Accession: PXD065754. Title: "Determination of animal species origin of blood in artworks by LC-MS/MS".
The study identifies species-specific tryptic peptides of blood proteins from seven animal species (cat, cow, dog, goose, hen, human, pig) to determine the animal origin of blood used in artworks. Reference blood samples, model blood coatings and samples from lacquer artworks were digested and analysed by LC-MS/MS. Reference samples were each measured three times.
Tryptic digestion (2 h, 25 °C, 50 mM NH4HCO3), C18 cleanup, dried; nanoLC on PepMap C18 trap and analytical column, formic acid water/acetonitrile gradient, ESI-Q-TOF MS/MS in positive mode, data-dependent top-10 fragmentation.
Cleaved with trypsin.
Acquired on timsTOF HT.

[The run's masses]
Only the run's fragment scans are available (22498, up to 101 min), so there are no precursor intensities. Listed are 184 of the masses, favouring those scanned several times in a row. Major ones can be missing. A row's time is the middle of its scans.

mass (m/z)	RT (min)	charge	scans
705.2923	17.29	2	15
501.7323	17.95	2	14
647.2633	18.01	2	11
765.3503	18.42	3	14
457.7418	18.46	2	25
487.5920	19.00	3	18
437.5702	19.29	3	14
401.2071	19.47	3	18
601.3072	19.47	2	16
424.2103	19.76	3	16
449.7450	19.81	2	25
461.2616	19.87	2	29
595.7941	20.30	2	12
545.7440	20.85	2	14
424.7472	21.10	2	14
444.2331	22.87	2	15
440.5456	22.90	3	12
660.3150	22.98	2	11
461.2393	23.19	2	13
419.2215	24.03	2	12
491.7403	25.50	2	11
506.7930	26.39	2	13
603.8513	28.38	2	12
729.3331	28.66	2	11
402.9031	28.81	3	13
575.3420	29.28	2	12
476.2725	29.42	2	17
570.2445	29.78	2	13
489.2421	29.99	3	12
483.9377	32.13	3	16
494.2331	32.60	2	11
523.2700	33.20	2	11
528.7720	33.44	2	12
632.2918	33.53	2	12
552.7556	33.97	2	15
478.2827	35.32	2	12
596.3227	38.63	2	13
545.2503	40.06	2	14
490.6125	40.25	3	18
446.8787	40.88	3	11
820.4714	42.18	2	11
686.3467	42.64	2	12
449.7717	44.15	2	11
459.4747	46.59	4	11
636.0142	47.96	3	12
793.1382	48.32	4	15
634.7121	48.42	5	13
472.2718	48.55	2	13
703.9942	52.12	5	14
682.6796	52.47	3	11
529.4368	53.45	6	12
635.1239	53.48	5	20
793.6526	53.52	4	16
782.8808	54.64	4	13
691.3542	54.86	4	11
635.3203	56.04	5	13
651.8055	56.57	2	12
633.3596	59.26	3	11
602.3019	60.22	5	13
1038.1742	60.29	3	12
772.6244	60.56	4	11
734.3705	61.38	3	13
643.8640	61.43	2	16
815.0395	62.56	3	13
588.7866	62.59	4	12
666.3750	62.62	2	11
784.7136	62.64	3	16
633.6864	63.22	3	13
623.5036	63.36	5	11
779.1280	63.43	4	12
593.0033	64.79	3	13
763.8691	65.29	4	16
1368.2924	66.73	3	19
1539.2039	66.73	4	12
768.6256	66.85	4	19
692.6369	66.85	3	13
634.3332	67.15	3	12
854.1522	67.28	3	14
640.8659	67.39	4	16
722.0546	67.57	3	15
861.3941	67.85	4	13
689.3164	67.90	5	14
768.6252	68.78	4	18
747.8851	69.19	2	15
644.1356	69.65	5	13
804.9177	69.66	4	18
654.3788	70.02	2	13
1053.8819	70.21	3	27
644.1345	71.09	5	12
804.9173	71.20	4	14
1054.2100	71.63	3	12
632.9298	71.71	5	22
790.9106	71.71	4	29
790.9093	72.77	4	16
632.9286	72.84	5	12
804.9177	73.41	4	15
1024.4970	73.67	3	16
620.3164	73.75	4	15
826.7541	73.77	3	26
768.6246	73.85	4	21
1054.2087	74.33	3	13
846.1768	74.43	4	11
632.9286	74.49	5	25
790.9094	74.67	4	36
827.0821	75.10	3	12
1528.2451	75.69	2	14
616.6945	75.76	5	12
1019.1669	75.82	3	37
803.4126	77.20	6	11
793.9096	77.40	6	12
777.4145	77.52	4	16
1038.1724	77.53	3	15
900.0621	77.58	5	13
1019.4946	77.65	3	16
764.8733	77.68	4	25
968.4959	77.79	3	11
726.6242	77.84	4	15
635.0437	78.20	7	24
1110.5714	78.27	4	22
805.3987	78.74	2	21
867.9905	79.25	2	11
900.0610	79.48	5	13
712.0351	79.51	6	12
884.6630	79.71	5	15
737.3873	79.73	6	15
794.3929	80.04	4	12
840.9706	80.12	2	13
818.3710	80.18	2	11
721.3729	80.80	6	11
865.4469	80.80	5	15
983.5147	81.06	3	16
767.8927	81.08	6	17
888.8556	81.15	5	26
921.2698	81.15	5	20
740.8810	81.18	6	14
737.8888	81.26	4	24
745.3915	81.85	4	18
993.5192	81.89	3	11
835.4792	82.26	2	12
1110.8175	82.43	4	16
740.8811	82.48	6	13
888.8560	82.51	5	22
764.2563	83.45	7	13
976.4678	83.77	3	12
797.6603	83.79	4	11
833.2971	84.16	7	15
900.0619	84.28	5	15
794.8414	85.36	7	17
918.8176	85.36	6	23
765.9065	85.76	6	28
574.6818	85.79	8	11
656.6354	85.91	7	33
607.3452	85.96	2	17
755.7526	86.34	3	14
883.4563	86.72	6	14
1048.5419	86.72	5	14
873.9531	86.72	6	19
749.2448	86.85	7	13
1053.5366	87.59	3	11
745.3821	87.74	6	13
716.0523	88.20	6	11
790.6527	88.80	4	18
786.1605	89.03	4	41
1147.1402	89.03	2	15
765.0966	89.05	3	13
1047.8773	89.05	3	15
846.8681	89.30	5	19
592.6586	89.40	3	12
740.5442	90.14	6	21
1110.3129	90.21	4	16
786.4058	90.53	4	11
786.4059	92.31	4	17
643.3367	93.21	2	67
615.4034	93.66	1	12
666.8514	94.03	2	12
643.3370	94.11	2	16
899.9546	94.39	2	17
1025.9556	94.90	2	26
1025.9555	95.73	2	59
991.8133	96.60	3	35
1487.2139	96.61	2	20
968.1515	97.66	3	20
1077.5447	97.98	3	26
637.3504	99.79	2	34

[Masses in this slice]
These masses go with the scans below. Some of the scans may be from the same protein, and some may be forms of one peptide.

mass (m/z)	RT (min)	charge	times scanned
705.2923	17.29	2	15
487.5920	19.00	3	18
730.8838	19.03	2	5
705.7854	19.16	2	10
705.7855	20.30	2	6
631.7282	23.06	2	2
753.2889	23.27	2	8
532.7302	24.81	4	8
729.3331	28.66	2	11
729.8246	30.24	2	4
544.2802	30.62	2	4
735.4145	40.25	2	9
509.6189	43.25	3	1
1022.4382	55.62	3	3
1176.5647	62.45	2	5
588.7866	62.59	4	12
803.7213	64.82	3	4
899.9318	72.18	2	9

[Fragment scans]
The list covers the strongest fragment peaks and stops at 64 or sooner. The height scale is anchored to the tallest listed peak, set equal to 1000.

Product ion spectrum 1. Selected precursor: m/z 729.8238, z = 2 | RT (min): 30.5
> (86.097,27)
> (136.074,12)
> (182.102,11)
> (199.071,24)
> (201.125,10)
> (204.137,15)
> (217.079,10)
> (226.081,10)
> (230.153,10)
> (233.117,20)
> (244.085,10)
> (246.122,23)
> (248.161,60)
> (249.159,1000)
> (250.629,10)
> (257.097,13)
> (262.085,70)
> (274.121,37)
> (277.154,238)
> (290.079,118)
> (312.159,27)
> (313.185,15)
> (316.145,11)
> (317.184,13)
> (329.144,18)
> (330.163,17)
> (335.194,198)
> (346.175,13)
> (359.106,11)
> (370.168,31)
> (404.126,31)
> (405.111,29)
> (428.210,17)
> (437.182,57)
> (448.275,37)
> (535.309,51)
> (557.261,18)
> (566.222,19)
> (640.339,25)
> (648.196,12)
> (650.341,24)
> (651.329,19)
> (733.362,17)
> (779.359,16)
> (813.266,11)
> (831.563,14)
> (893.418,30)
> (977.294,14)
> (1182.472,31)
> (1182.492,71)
Assigned peaks: 248.161 [y2] | 335.194 [y3] | 448.275 [y4] | 535.309 [y5] | 650.341 [y6] | 893.418 [y8] | 1182.492 [y10] | 277.154 [b2] | 437.182 [b3] | 566.222 [b4] | 230.153 [y2-18] | 317.184 [y3-18] | 249.159 [a2] | 201.125 [internal SI] | 262.085 [internal C(cam)E-28] | 274.121 [internal IC(cam)] | 290.079 [internal C(cam)E] | 404.126 [internal C(cam)EN] | 86.097 [immonium L/I] | 136.074 [immonium Y]
Best hit: YIC(cam)ENQ(deam)DSISTK (confidence 0.65); YIC(cam)EN(deam)QDSISTK (confidence 0.35)

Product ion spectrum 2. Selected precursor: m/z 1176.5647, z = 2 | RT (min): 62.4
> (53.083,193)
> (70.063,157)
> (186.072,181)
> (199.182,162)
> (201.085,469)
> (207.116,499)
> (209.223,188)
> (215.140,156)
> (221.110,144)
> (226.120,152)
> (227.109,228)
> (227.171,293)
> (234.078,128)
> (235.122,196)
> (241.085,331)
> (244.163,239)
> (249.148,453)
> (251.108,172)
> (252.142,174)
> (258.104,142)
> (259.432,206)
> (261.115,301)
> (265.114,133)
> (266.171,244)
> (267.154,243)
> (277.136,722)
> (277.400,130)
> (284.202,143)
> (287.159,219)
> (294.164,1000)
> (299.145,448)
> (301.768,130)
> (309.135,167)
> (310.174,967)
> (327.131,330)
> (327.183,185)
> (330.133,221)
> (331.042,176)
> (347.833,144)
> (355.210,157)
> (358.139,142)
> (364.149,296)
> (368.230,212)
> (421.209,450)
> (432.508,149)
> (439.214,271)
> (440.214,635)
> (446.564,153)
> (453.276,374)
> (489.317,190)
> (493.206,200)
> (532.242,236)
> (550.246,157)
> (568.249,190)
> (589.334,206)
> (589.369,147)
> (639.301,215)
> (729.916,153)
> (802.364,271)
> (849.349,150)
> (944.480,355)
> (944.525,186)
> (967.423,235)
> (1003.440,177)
Assigned peaks: 310.174 [y2] | 439.214 [y3] | 568.249 [y4] | 639.301 [y5] | 802.364 [y6] | 294.164 [b2] | 421.209 [y3-18] | 550.246 [y4-18] | 277.136 [b2-17] | 266.171 [a2] | 364.149 [internal YAE] | 440.214 [internal LYY] | 70.063 [immonium P]
Best hit: RHPYFYAPELLYYAEEYK (confidence 0.90)

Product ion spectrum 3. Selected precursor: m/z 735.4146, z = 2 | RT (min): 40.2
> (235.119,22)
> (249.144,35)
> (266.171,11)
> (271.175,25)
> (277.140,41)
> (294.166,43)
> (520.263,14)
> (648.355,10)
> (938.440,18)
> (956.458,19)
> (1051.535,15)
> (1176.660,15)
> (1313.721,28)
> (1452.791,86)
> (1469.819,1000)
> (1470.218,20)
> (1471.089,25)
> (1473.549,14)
Assigned peaks: 1176.660 [y10] | 1313.721 [y11] | 294.166 [b2] | 520.263 [b4] | 956.458 [b8] | 648.355 [b11^2] | 271.175 [y2-17] | 277.140 [b2-17] | 938.440 [b8-18] | 1051.535 [b9-18] | 266.171 [a2] | 1469.819 [precursor]
Best hit: RHPEYSVSLLLR (confidence 0.90)

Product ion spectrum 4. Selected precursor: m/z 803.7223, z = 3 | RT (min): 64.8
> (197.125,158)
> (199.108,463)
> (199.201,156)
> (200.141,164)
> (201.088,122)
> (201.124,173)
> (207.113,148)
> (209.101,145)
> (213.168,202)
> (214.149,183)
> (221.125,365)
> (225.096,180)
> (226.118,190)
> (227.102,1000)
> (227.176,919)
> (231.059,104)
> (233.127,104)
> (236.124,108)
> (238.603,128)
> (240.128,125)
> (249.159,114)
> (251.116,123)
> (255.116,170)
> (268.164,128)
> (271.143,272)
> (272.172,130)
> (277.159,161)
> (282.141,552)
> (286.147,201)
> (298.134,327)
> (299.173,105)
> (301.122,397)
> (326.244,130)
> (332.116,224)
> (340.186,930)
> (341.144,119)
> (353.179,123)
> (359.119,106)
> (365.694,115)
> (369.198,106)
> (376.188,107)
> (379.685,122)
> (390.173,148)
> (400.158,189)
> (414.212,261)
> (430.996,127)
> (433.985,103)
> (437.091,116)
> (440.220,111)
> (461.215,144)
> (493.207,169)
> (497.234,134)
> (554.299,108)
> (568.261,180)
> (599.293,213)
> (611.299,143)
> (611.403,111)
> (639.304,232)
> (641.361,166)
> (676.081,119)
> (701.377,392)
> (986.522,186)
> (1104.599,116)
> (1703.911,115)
Assigned peaks: 568.261 [y4] | 639.304 [y5] | 611.299 [b4] | 379.685 [b5^2] | 461.215 [b6^2]
Best hit: RH(cam)PYFYAPELLYYAEEYK (confidence 0.20); (cam)-RHPYFYAPELLYYAEEYK (confidence 0.15)

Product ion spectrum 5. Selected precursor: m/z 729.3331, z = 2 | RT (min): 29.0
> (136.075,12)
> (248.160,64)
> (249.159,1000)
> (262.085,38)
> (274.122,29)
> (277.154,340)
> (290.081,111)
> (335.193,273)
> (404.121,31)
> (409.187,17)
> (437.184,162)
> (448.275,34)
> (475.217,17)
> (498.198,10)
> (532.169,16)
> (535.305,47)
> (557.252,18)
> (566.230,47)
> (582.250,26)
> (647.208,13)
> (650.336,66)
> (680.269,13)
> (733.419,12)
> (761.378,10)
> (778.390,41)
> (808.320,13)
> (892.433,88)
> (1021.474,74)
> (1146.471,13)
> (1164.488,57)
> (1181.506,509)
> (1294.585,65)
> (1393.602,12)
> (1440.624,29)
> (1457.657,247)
Assigned peaks: 248.160 [y2] | 335.193 [y3] | 448.275 [y4] | 535.305 [y5] | 650.336 [y6] | 778.390 [y7] | 892.433 [y8] | 1021.474 [y9] | 1181.506 [y10] | 1294.585 [y11] | 277.154 [b2] | 437.184 [b3] | 566.230 [b4] | 680.269 [b5] | 808.320 [b6] | 1164.488 [y10-17] | 582.250 [y10-18^2] | 249.159 [a2] | 409.187 [a3] | 1457.657 [precursor] | 262.085 [internal C(cam)E-28] | 274.122 [internal IC(cam)] | 290.081 [internal C(cam)E] | 404.121 [internal C(cam)EN] | 136.075 [immonium Y]
Best hit: YIC(cam)ENQDSISTK (confidence 0.99)

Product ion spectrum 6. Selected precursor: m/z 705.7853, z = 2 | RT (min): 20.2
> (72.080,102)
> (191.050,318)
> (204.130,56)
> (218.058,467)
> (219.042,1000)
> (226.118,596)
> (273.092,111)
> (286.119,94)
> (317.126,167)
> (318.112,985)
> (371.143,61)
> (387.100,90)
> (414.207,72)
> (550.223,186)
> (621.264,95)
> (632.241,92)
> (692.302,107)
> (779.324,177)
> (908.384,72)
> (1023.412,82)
Assigned peaks: 550.223 [y4] | 621.264 [y5] | 692.302 [y6] | 779.324 [y7] | 908.384 [y8] | 1023.412 [y9] | 218.058 [b2] | 317.126 [b3] | 632.241 [b6] | 72.080 [immonium V]
Best hit: GC(cam)VADQ(deam)SAANC(cam)EK (confidence 0.98)

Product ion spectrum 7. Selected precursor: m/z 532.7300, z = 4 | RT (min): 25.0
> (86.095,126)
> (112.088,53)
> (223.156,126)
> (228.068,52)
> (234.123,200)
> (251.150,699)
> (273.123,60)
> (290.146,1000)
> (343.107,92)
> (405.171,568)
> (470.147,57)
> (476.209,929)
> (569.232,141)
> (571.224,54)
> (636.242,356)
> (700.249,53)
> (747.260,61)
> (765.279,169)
Assigned peaks: 290.146 [y2] | 405.171 [y3] | 476.209 [y4] | 636.242 [y5] | 765.279 [y6] | 251.150 [b2] | 569.232 [b9^2] | 223.156 [a2] | 470.147 [internal C(cam)HGD] | 86.095 [immonium L/I] | 112.088 [immonium R-17]
Best hit: IHKEC(cam)C(cam)HGDLLEC(cam)ADDR (confidence 0.90)

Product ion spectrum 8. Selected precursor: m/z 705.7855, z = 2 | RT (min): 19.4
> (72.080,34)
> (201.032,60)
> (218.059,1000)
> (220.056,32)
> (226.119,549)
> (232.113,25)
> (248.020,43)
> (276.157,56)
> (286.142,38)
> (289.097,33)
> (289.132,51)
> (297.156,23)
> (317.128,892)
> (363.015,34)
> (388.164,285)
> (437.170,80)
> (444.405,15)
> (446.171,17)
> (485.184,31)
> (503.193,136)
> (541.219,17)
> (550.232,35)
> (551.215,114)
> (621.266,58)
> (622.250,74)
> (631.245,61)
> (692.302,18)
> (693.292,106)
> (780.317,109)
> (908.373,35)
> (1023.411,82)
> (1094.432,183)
Same precursor as scan 6. A modification may sit on another residue here, which would move the fragments between the two sites. The peaks in common include that scan's b2, b3, y8 and y9.
Assigned peaks: 276.157 [y2] | 551.215 [y4] | 622.250 [y5] | 693.292 [y6] | 780.317 [y7] | 908.373 [y8] | 1023.411 [y9] | 1094.432 [y10] | 218.059 [b2] | 317.128 [b3] | 388.164 [b4] | 503.193 [b5] | 631.245 [b6] | 446.171 [y8-17^2] | 485.184 [b5-18] | 289.132 [a3] | 286.142 [internal VAD] | 72.080 [immonium V]
Best hit: GC(cam)VADQSAAN(deam)C(cam)EK (confidence 0.85)

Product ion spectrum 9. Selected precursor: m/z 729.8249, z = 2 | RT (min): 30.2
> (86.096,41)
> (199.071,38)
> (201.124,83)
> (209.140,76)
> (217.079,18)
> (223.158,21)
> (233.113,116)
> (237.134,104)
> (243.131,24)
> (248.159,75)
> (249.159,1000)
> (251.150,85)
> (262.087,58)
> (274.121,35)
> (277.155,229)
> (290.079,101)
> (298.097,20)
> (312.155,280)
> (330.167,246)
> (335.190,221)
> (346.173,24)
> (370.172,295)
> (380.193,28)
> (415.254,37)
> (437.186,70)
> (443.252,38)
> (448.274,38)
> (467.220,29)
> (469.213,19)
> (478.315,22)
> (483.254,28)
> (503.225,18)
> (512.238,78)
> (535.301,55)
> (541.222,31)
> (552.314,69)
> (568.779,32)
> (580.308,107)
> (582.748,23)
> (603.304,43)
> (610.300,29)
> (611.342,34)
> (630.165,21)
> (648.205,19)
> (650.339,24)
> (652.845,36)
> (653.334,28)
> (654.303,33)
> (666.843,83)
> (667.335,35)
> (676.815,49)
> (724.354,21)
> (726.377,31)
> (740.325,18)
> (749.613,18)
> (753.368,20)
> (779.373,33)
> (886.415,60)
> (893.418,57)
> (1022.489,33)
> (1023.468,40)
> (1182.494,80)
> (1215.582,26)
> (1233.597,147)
Relative to scan 5, this peptide measures about 0.98 Da heavier. Shared peaks include that scan's b2, b3, y2, y3, y4, y5 and y6. Shifted by that mass: that scan's y7 to 779.373, y8 to 893.418, y10 to 1182.494.
Assigned peaks: 248.159 [y2] | 335.190 [y3] | 448.274 [y4] | 535.301 [y5] | 650.339 [y6] | 779.373 [y7] | 893.418 [y8] | 1182.494 [y10] | 277.155 [b2] | 437.186 [b3] | 503.225 [y9-17^2] | 582.748 [y10-18^2] | 249.159 [a2] | 86.096 [immonium L/I]
Best hit: YIC(cam)ENQ(deam)DSISTK (confidence 0.95)

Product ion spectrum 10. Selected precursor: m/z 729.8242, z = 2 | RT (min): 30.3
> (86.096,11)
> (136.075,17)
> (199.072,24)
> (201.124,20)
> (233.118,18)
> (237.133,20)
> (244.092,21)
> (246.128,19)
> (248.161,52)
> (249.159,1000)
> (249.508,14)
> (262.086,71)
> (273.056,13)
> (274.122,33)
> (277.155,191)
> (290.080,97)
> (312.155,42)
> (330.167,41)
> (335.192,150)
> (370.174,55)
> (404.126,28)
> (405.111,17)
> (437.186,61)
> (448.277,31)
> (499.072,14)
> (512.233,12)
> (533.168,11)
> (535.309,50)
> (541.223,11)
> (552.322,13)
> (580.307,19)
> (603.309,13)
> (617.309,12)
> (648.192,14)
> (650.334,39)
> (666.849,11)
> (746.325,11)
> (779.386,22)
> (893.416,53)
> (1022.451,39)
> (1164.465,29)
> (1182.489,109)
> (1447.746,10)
The same precursor as scan 9 and at about the same time. The peaks in common include scan 9's y2, y3, y4, y5, y6, y7, y8 and y10.
Assigned peaks: 248.161 [y2] | 335.192 [y3] | 448.277 [y4] | 535.309 [y5] | 650.334 [y6] | 779.386 [y7] | 893.416 [y8] | 1022.451 [y9] | 1182.489 [y10] | 277.155 [b2] | 437.186 [b3] | 249.159 [a2] | 201.124 [internal SI] | 244.092 [internal EN] | 246.128 [internal IC(cam)-28] | 262.086 [internal C(cam)E-28] | 274.122 [internal IC(cam)] | 290.080 [internal C(cam)E] | 404.126 [internal C(cam)EN] | 533.168 [internal C(cam)ENQ(deam)] | 86.096 [immonium L/I] | 136.075 [immonium Y]
Best hit: YIC(cam)ENQ(deam)DSISTK (confidence 0.90); YIC(cam)EN(deam)QDSISTK (confidence 0.05)

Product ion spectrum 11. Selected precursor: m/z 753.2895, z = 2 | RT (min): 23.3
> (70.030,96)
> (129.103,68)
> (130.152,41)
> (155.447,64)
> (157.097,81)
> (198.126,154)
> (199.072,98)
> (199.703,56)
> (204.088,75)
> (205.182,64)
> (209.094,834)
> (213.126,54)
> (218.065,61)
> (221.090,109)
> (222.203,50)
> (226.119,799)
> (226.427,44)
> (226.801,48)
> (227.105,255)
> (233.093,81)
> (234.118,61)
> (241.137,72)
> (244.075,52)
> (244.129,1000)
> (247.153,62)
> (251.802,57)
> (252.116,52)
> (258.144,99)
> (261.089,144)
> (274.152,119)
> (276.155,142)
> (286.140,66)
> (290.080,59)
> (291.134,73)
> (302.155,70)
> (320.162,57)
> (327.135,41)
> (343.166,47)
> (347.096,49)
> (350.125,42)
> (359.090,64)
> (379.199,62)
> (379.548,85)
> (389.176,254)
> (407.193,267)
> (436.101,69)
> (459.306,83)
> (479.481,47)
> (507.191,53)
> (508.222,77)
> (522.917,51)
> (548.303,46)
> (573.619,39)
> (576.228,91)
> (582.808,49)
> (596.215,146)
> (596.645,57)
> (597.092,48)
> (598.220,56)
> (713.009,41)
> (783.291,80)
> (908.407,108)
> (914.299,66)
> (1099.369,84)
Assigned peaks: 276.155 [y2] | 596.215 [y4] | 1099.369 [y9] | 244.129 [b2] | 407.193 [b3] | 129.103 [y1-18] | 258.144 [y2-18] | 226.119 [b2-18] | 227.105 [b2-17] | 389.176 [b3-18] | 576.228 [b5-17] | 379.199 [a3] | 221.090 [internal YG] | 233.093 [internal EM-28] | 261.089 [internal EM] | 290.080 [internal C(cam)E]
Best hit: DKYGEMADC(cam)C(cam)EK (confidence 0.90)

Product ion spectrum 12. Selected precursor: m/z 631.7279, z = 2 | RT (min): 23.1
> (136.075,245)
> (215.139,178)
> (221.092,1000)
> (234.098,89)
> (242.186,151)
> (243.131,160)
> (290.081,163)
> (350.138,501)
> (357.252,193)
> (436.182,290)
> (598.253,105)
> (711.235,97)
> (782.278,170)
Assigned peaks: 436.182 [y3] | 711.235 [y5] | 782.278 [y6] | 221.092 [b2] | 350.138 [b3] | 290.081 [internal C(cam)E] | 136.075 [immonium Y]
Best hit: YGEMADC(cam)C(cam)EK (confidence 0.99)

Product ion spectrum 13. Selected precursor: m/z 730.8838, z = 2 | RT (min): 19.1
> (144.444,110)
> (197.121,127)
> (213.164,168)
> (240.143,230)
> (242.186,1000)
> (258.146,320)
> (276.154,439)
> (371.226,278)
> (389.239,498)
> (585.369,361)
Assigned peaks: 276.154 [y2] | 389.239 [y3] | 585.369 [y5] | 242.186 [b2] | 371.226 [b3] | 258.146 [y2-18]
Best hit: LKEC(cam)C(cam)GKPVLEK (confidence 0.90)

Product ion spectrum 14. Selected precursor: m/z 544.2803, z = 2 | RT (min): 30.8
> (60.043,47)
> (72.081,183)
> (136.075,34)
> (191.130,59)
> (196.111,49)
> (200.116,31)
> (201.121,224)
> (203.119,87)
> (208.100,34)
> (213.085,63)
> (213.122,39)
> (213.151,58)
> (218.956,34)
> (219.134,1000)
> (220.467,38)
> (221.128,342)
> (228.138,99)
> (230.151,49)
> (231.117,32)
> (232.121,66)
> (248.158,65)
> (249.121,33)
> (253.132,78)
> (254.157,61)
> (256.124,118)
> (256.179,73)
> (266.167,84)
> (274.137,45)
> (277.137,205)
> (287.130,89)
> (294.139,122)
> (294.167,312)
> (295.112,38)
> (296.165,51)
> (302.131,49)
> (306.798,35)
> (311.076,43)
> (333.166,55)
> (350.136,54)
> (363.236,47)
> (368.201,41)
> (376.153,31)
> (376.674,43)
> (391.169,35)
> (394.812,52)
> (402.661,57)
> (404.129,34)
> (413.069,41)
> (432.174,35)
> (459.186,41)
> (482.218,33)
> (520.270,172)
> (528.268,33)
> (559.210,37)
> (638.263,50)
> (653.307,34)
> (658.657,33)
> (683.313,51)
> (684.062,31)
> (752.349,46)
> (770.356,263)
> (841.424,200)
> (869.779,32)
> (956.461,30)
Relative to scan 3, the neutral mass is about 382.27 Da lighter. Recurring here: that scan's b2, b4 and b8.
Assigned peaks: 219.134 [y2] | 294.167 [b2] | 520.270 [b4] | 683.313 [b5] | 770.356 [b6] | 956.461 [b8] | 201.121 [y2-18] | 277.137 [b2-17] | 333.166 [b5-18^2] | 752.349 [b6-18] | 376.674 [b6-18^2] | 266.167 [a2] | 60.043 [immonium S] | 72.081 [immonium V] | 136.075 [immonium Y]
Best hit: RHPEYSVSL (confidence 0.98)

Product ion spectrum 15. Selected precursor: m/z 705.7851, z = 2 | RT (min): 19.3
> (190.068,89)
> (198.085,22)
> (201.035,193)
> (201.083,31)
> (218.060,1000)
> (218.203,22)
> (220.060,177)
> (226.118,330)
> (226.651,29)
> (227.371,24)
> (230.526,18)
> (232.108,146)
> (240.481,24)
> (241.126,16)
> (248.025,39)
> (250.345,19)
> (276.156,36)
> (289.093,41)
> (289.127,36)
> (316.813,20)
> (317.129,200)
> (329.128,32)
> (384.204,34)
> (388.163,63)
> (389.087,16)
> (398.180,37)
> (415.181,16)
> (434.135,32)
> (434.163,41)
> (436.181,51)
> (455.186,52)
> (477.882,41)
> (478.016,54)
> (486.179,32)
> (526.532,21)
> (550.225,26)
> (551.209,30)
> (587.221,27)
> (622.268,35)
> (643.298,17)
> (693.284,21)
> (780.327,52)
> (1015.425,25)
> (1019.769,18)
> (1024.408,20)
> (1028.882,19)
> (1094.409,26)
Same precursor as scan 8 and at about the same time. The peaks in common include scan 8's b2, b3, b4, y2, y4, y6 and y7.
Assigned peaks: 276.156 [y2] | 436.181 [y3] | 551.209 [y4] | 693.284 [y6] | 780.327 [y7] | 218.060 [b2] | 317.129 [b3] | 388.163 [b4]
Best hit: GC(cam)VADQSAAN(deam)C(cam)EK (confidence 0.95)

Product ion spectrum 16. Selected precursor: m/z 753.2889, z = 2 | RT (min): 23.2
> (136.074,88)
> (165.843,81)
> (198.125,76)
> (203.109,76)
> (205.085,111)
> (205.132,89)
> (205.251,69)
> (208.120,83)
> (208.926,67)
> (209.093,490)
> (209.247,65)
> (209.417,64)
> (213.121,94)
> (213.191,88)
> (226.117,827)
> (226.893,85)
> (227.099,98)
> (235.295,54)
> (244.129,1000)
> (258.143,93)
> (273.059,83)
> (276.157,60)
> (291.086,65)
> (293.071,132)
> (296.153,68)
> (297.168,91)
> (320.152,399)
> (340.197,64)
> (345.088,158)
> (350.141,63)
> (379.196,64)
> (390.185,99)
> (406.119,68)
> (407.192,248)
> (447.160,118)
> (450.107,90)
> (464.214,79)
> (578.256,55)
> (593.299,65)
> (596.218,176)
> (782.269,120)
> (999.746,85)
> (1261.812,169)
The same precursor as scan 11 and at about the same time. The peaks in common include scan 11's b2, b3, y2 and y4.
Assigned peaks: 276.157 [y2] | 596.218 [y4] | 244.129 [b2] | 407.192 [b3] | 464.214 [b4] | 258.143 [y2-18] | 226.117 [b2-18] | 227.099 [b2-17] | 379.196 [a3] | 136.074 [immonium Y]
Best hit: DKYGEMADC(cam)C(cam)EK (confidence 0.99)

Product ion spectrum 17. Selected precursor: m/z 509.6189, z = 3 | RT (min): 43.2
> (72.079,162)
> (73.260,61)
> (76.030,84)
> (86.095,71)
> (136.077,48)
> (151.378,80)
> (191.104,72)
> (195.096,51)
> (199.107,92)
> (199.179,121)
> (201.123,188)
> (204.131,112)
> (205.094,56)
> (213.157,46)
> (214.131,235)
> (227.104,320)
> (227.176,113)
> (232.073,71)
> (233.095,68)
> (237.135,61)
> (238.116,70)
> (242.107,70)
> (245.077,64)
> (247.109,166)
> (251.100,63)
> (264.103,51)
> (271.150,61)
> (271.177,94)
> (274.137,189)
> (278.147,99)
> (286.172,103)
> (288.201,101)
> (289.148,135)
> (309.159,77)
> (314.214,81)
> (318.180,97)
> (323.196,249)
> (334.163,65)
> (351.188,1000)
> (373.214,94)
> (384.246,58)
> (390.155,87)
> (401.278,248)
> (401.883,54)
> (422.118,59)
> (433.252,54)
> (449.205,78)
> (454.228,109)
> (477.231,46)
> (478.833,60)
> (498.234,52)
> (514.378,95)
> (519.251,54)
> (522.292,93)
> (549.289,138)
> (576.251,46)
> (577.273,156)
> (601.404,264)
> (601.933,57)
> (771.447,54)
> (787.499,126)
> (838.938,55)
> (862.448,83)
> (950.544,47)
Assigned peaks: 288.201 [y2] | 514.378 [y4] | 601.404 [y5] | 787.499 [y7] | 214.131 [b1] | 351.188 [b2] | 577.273 [b4] | 289.148 [b4^2] | 271.177 [y2-17] | 334.163 [b2-17] | 498.234 [b8-18^2] | 323.196 [a2] | 549.289 [a4] | 274.137 [internal SVS] | 72.079 [immonium V] | 86.095 [immonium L/I] | 136.077 [immonium Y]
Best hit: (cam)-RHPEYSVSLLLR (confidence 0.85)

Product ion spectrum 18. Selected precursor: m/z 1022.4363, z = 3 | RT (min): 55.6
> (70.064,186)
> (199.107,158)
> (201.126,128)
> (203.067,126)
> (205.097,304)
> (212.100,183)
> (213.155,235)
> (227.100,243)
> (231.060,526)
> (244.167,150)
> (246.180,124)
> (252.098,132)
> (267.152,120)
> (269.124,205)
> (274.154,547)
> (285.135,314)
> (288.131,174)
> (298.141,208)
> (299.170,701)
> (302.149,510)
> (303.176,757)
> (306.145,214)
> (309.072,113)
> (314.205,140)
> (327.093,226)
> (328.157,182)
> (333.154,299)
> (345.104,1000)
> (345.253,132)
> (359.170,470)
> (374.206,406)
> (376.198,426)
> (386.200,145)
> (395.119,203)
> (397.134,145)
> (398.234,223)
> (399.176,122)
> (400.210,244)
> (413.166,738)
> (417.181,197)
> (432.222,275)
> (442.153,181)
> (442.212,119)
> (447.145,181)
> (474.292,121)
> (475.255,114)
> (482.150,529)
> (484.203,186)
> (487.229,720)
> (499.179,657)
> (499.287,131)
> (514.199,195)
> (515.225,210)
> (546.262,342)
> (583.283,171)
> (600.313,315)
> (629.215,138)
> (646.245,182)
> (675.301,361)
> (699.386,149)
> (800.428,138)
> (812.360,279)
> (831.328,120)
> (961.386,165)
Assigned peaks: 303.176 [y2] | 432.222 [y3] | 546.262 [y4] | 675.301 [y5] | 812.360 [y6] | 961.386 [y16^2] | 231.060 [b2] | 345.104 [b3] | 442.153 [b4] | 499.179 [b5] | 646.245 [b6] | 831.328 [b8] | 327.093 [b3-18] | 482.150 [b5-17] | 629.215 [b6-17] | 203.067 [a2] | 269.124 [internal NPG] | 298.141 [internal PEA] | 299.170 [internal GQL] | 302.149 [internal PGF] | 314.205 [internal LVT] | 333.154 [internal FGQ] | 359.170 [internal PGFG] | 413.166 [internal PEAD] | 484.203 [internal PEADA] | 487.229 [internal PGFGQ] | 600.313 [internal PGFGQL] | 70.064 [immonium P]
Best hit: DDNPGFGQLVTPEADAM(ox)C(cam)TAFHENEQR (confidence 0.90)

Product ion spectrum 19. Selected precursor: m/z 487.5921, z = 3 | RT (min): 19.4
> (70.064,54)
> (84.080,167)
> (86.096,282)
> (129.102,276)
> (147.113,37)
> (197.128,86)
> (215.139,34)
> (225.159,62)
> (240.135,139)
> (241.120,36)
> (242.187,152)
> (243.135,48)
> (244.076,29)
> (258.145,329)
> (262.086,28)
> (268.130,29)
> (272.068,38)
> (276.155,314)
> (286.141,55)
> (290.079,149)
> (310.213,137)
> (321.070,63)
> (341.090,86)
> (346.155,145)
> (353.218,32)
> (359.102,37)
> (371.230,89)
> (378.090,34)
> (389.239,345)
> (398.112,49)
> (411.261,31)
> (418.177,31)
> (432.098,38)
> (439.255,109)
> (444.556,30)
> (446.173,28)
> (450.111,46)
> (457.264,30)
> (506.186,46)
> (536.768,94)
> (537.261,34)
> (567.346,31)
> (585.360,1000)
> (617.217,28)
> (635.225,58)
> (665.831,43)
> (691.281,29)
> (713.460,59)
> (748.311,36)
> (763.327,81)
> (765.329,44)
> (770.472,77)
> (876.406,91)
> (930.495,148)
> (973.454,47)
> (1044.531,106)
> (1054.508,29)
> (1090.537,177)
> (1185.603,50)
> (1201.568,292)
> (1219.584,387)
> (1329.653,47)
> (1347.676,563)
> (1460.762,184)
The same neutral mass as scan 13, in a different charge state and at about the same time. Recurring here: that scan's b2, b3, y2, y3 and y5.
Assigned peaks: 147.113 [y1] | 276.155 [y2] | 389.239 [y3] | 585.360 [y5] | 713.460 [y6] | 770.472 [y7] | 930.495 [y8] | 1090.537 [y9] | 1219.584 [y10] | 1347.676 [y11] | 242.187 [b2] | 371.230 [b3] | 691.281 [b5] | 346.155 [b5^2] | 748.311 [b6] | 876.406 [b7] | 973.454 [b8] | 536.768 [b9^2] | 1185.603 [b10] | 129.102 [y1-18] | 258.145 [y2-18] | 567.346 [y5-18] | 537.261 [y9-17^2] | 1201.568 [y10-18] | 1329.653 [y11-18] | 665.831 [y11-17^2] | 225.159 [b2-17] | 353.218 [b3-18] | 1054.508 [b9-18] | 1460.762 [precursor] | 197.128 [internal PV] | 215.139 [internal LE-28] | 243.135 [internal LE] | 262.086 [internal EC(cam)-28] | 272.068 [internal EC(cam)-18] | 290.079 [internal EC(cam)] | 310.213 [internal PVL] | 321.070 [internal C(cam)C(cam)] | 378.090 [internal C(cam)C(cam)G] | 418.177 [internal KEC(cam)] | 432.098 [internal EC(cam)C(cam)-18] | 439.255 [internal PVLE] | 450.111 [internal EC(cam)C(cam)] | 506.186 [internal C(cam)C(cam)GK] | 70.064 [immonium P] | 84.080 [immonium K-17] | 86.096 [immonium L/I]
Best hit: LKEC(cam)C(cam)GKPVLEK (confidence 0.99)

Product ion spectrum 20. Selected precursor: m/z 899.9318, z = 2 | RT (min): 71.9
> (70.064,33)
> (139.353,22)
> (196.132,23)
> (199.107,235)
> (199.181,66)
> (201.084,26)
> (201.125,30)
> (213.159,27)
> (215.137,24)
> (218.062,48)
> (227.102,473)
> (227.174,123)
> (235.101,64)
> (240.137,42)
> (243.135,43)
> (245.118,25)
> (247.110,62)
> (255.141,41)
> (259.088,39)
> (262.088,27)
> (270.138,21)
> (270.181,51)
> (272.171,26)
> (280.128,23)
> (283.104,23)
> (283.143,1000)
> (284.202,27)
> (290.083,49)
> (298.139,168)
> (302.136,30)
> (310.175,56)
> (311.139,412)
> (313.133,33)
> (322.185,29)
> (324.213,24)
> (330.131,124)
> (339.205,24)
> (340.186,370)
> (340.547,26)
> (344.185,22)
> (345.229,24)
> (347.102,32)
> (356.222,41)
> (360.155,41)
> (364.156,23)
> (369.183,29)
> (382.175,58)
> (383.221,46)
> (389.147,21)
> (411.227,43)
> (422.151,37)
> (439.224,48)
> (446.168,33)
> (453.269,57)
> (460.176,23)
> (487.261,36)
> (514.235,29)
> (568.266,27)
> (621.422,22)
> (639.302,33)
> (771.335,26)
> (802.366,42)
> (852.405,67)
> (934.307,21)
Compared with scan 2, this peptide measures about 553.27 Da lighter. Recurring here: that scan's y2, y3, y5 and y6.
Assigned peaks: 310.175 [y2] | 439.224 [y3] | 568.266 [y4] | 639.302 [y5] | 802.366 [y6] | 311.139 [b2] | 382.175 [b3] | 283.143 [a2] | 280.128 [internal APE-18] | 298.139 [internal APE] | 330.131 [internal AEE] | 340.186 [internal PEL] | 356.222 [internal ELL] | 411.227 [internal APEL] | 453.269 [internal PELL] | 70.064 [immonium P]
Best hit: FYAPELLYYAEEYK (confidence 0.99)

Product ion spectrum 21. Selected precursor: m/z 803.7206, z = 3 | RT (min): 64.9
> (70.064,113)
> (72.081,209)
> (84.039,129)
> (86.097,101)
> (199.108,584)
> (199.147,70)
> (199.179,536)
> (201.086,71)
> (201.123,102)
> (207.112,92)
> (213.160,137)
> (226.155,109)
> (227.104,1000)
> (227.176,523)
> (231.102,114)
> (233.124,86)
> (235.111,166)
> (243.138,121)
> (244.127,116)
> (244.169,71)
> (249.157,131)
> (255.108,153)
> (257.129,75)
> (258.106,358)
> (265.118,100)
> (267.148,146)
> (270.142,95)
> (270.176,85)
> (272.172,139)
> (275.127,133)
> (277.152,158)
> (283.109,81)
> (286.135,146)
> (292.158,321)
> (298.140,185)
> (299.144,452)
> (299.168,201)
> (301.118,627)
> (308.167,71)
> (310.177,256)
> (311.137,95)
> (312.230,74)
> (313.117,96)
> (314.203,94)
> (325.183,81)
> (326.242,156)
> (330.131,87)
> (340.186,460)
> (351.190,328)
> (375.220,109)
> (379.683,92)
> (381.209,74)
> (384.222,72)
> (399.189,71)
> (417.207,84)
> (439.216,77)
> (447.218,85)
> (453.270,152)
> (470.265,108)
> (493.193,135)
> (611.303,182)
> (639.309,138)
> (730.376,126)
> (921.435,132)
Assigned peaks: 310.177 [y2] | 439.216 [y3] | 639.309 [y5] | 351.190 [b2] | 611.303 [b4] | 379.683 [b5^2] | 921.435 [b6] | 70.064 [immonium P] | 86.097 [immonium L/I]
Best hit: (cam)-RHPYFYAPELLYYAEEYK (confidence 0.15); RH(cam)PYFYAPELLYYAEEYK (confidence 0.15)

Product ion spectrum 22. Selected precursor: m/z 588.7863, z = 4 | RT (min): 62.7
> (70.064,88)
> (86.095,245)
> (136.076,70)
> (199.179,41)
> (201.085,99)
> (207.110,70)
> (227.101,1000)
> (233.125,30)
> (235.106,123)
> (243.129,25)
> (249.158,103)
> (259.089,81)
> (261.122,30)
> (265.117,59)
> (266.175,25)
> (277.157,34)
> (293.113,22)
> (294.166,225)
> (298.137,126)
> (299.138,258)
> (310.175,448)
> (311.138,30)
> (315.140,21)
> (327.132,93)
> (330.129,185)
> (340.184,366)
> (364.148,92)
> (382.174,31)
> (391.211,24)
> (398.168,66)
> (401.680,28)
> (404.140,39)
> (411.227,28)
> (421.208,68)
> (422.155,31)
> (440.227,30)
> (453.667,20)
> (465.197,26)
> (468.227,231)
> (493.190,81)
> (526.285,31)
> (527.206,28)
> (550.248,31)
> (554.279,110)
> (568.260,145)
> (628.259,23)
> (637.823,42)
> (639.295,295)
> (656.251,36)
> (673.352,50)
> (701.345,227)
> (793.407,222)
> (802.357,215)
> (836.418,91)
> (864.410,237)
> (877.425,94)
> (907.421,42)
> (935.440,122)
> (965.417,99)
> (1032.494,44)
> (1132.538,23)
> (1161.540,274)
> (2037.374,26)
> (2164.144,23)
Same neutral mass as scan 2, at another charge and at about the same time. Recurring here: that scan's b2, y2, y4, y5 and y6.
Assigned peaks: 310.175 [y2] | 568.260 [y4] | 639.295 [y5] | 802.357 [y6] | 401.680 [y6^2] | 965.417 [y7] | 294.166 [b2] | 391.211 [b3] | 554.279 [b4] | 701.345 [b5] | 864.410 [b6] | 935.440 [b7] | 468.227 [b7^2] | 1032.494 [b8] | 1161.540 [b9] | 637.823 [b10^2] | 421.208 [y3-18] | 550.248 [y4-18] | 266.175 [a2] | 526.285 [a4] | 673.352 [a5] | 836.418 [a6] | 201.085 [internal AE] | 207.110 [internal YA-28] | 227.101 [internal PE] | 233.125 [internal PY-28] | 235.106 [internal YA] | 259.089 [internal EE] | 261.122 [internal PY] | 265.117 [internal EY-28] | 293.113 [internal EY] | 298.137 [internal APE] | 299.138 [internal YY-28] | 311.138 [internal YF] | 327.132 [internal YY] | 330.129 [internal AEE] | 340.184 [internal PEL] | 364.148 [internal YAE] | 382.174 [internal FYA] | 398.168 [internal YYA] | 404.140 [internal EEY-18] | 422.155 [internal EEY] | 493.190 [internal YAEE] | 527.206 [internal YYAE] | 70.064 [immonium P] | 86.095 [immonium L/I] | 136.076 [immonium Y]
Best hit: RHPYFYAPELLYYAEEYK (confidence 0.99)

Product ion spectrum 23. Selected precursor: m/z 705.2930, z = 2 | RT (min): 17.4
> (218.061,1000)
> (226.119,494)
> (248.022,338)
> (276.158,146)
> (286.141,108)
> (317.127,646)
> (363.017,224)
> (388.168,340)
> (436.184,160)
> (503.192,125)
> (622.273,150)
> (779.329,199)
Against scan 15, this peptide measures about 0.98 Da lighter. Recurring here: scan 15's b2, b3, b4, y2 and y3. Shifted by that mass: scan 15's y7 to 779.329.
Assigned peaks: 276.158 [y2] | 436.184 [y3] | 779.329 [y7] | 218.061 [b2] | 317.127 [b3] | 388.168 [b4] | 503.192 [b5] | 286.141 [internal VAD]
Best hit: GC(cam)VADQSAANC(cam)EK (confidence 0.99)

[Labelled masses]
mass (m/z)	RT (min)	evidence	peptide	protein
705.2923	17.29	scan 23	GC(cam)VADQSAANC(cam)EK	ALB
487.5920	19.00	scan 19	LKEC(cam)C(cam)GKPVLEK	ALB
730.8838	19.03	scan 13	LKEC(cam)C(cam)GKPVLEK	ALB
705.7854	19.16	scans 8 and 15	GC(cam)VADQSAAN(deam)C(cam)EK	ALB
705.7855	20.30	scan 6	GC(cam)VADQ(deam)SAANC(cam)EK	ALB
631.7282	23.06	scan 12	YGEMADC(cam)C(cam)EK	ALB
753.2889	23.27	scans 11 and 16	DKYGEMADC(cam)C(cam)EK	ALB
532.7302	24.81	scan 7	IHKEC(cam)C(cam)HGDLLEC(cam)ADDR	ALB
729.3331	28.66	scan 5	YIC(cam)ENQDSISTK	ALB
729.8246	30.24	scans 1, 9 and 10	YIC(cam)ENQ(deam)DSISTK	ALB
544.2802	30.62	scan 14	RHPEYSVSL	ALB
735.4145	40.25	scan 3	RHPEYSVSLLLR	ALB
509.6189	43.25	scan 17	(cam)-RHPEYSVSLLLR	ALB
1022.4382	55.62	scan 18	DDNPGFGQLVTPEADAM(ox)C(cam)TAFHENEQR	ALB
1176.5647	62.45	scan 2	RHPYFYAPELLYYAEEYK	ALB
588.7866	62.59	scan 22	RHPYFYAPELLYYAEEYK	ALB
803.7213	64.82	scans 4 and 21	RH(cam)PYFYAPELLYYAEEYK (only a guess)	ALB, if the peptide is right
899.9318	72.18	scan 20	FYAPELLYYAEEYK	ALB

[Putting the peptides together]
- Scans 1, 2, 3, 5, 6, 7, 8, 9, 10, 11, 12, 13, 14, 15, 16, 17, 18, 19, 20, 22 and 23: 11 peptides of Albumin (ALB, P49064). These scans cover residues 76-88, 106-117, 131-157, 169-186, 265-281, 287-310 and 361-372 of its 608 residues. Scans 4 and 21 may belong here too.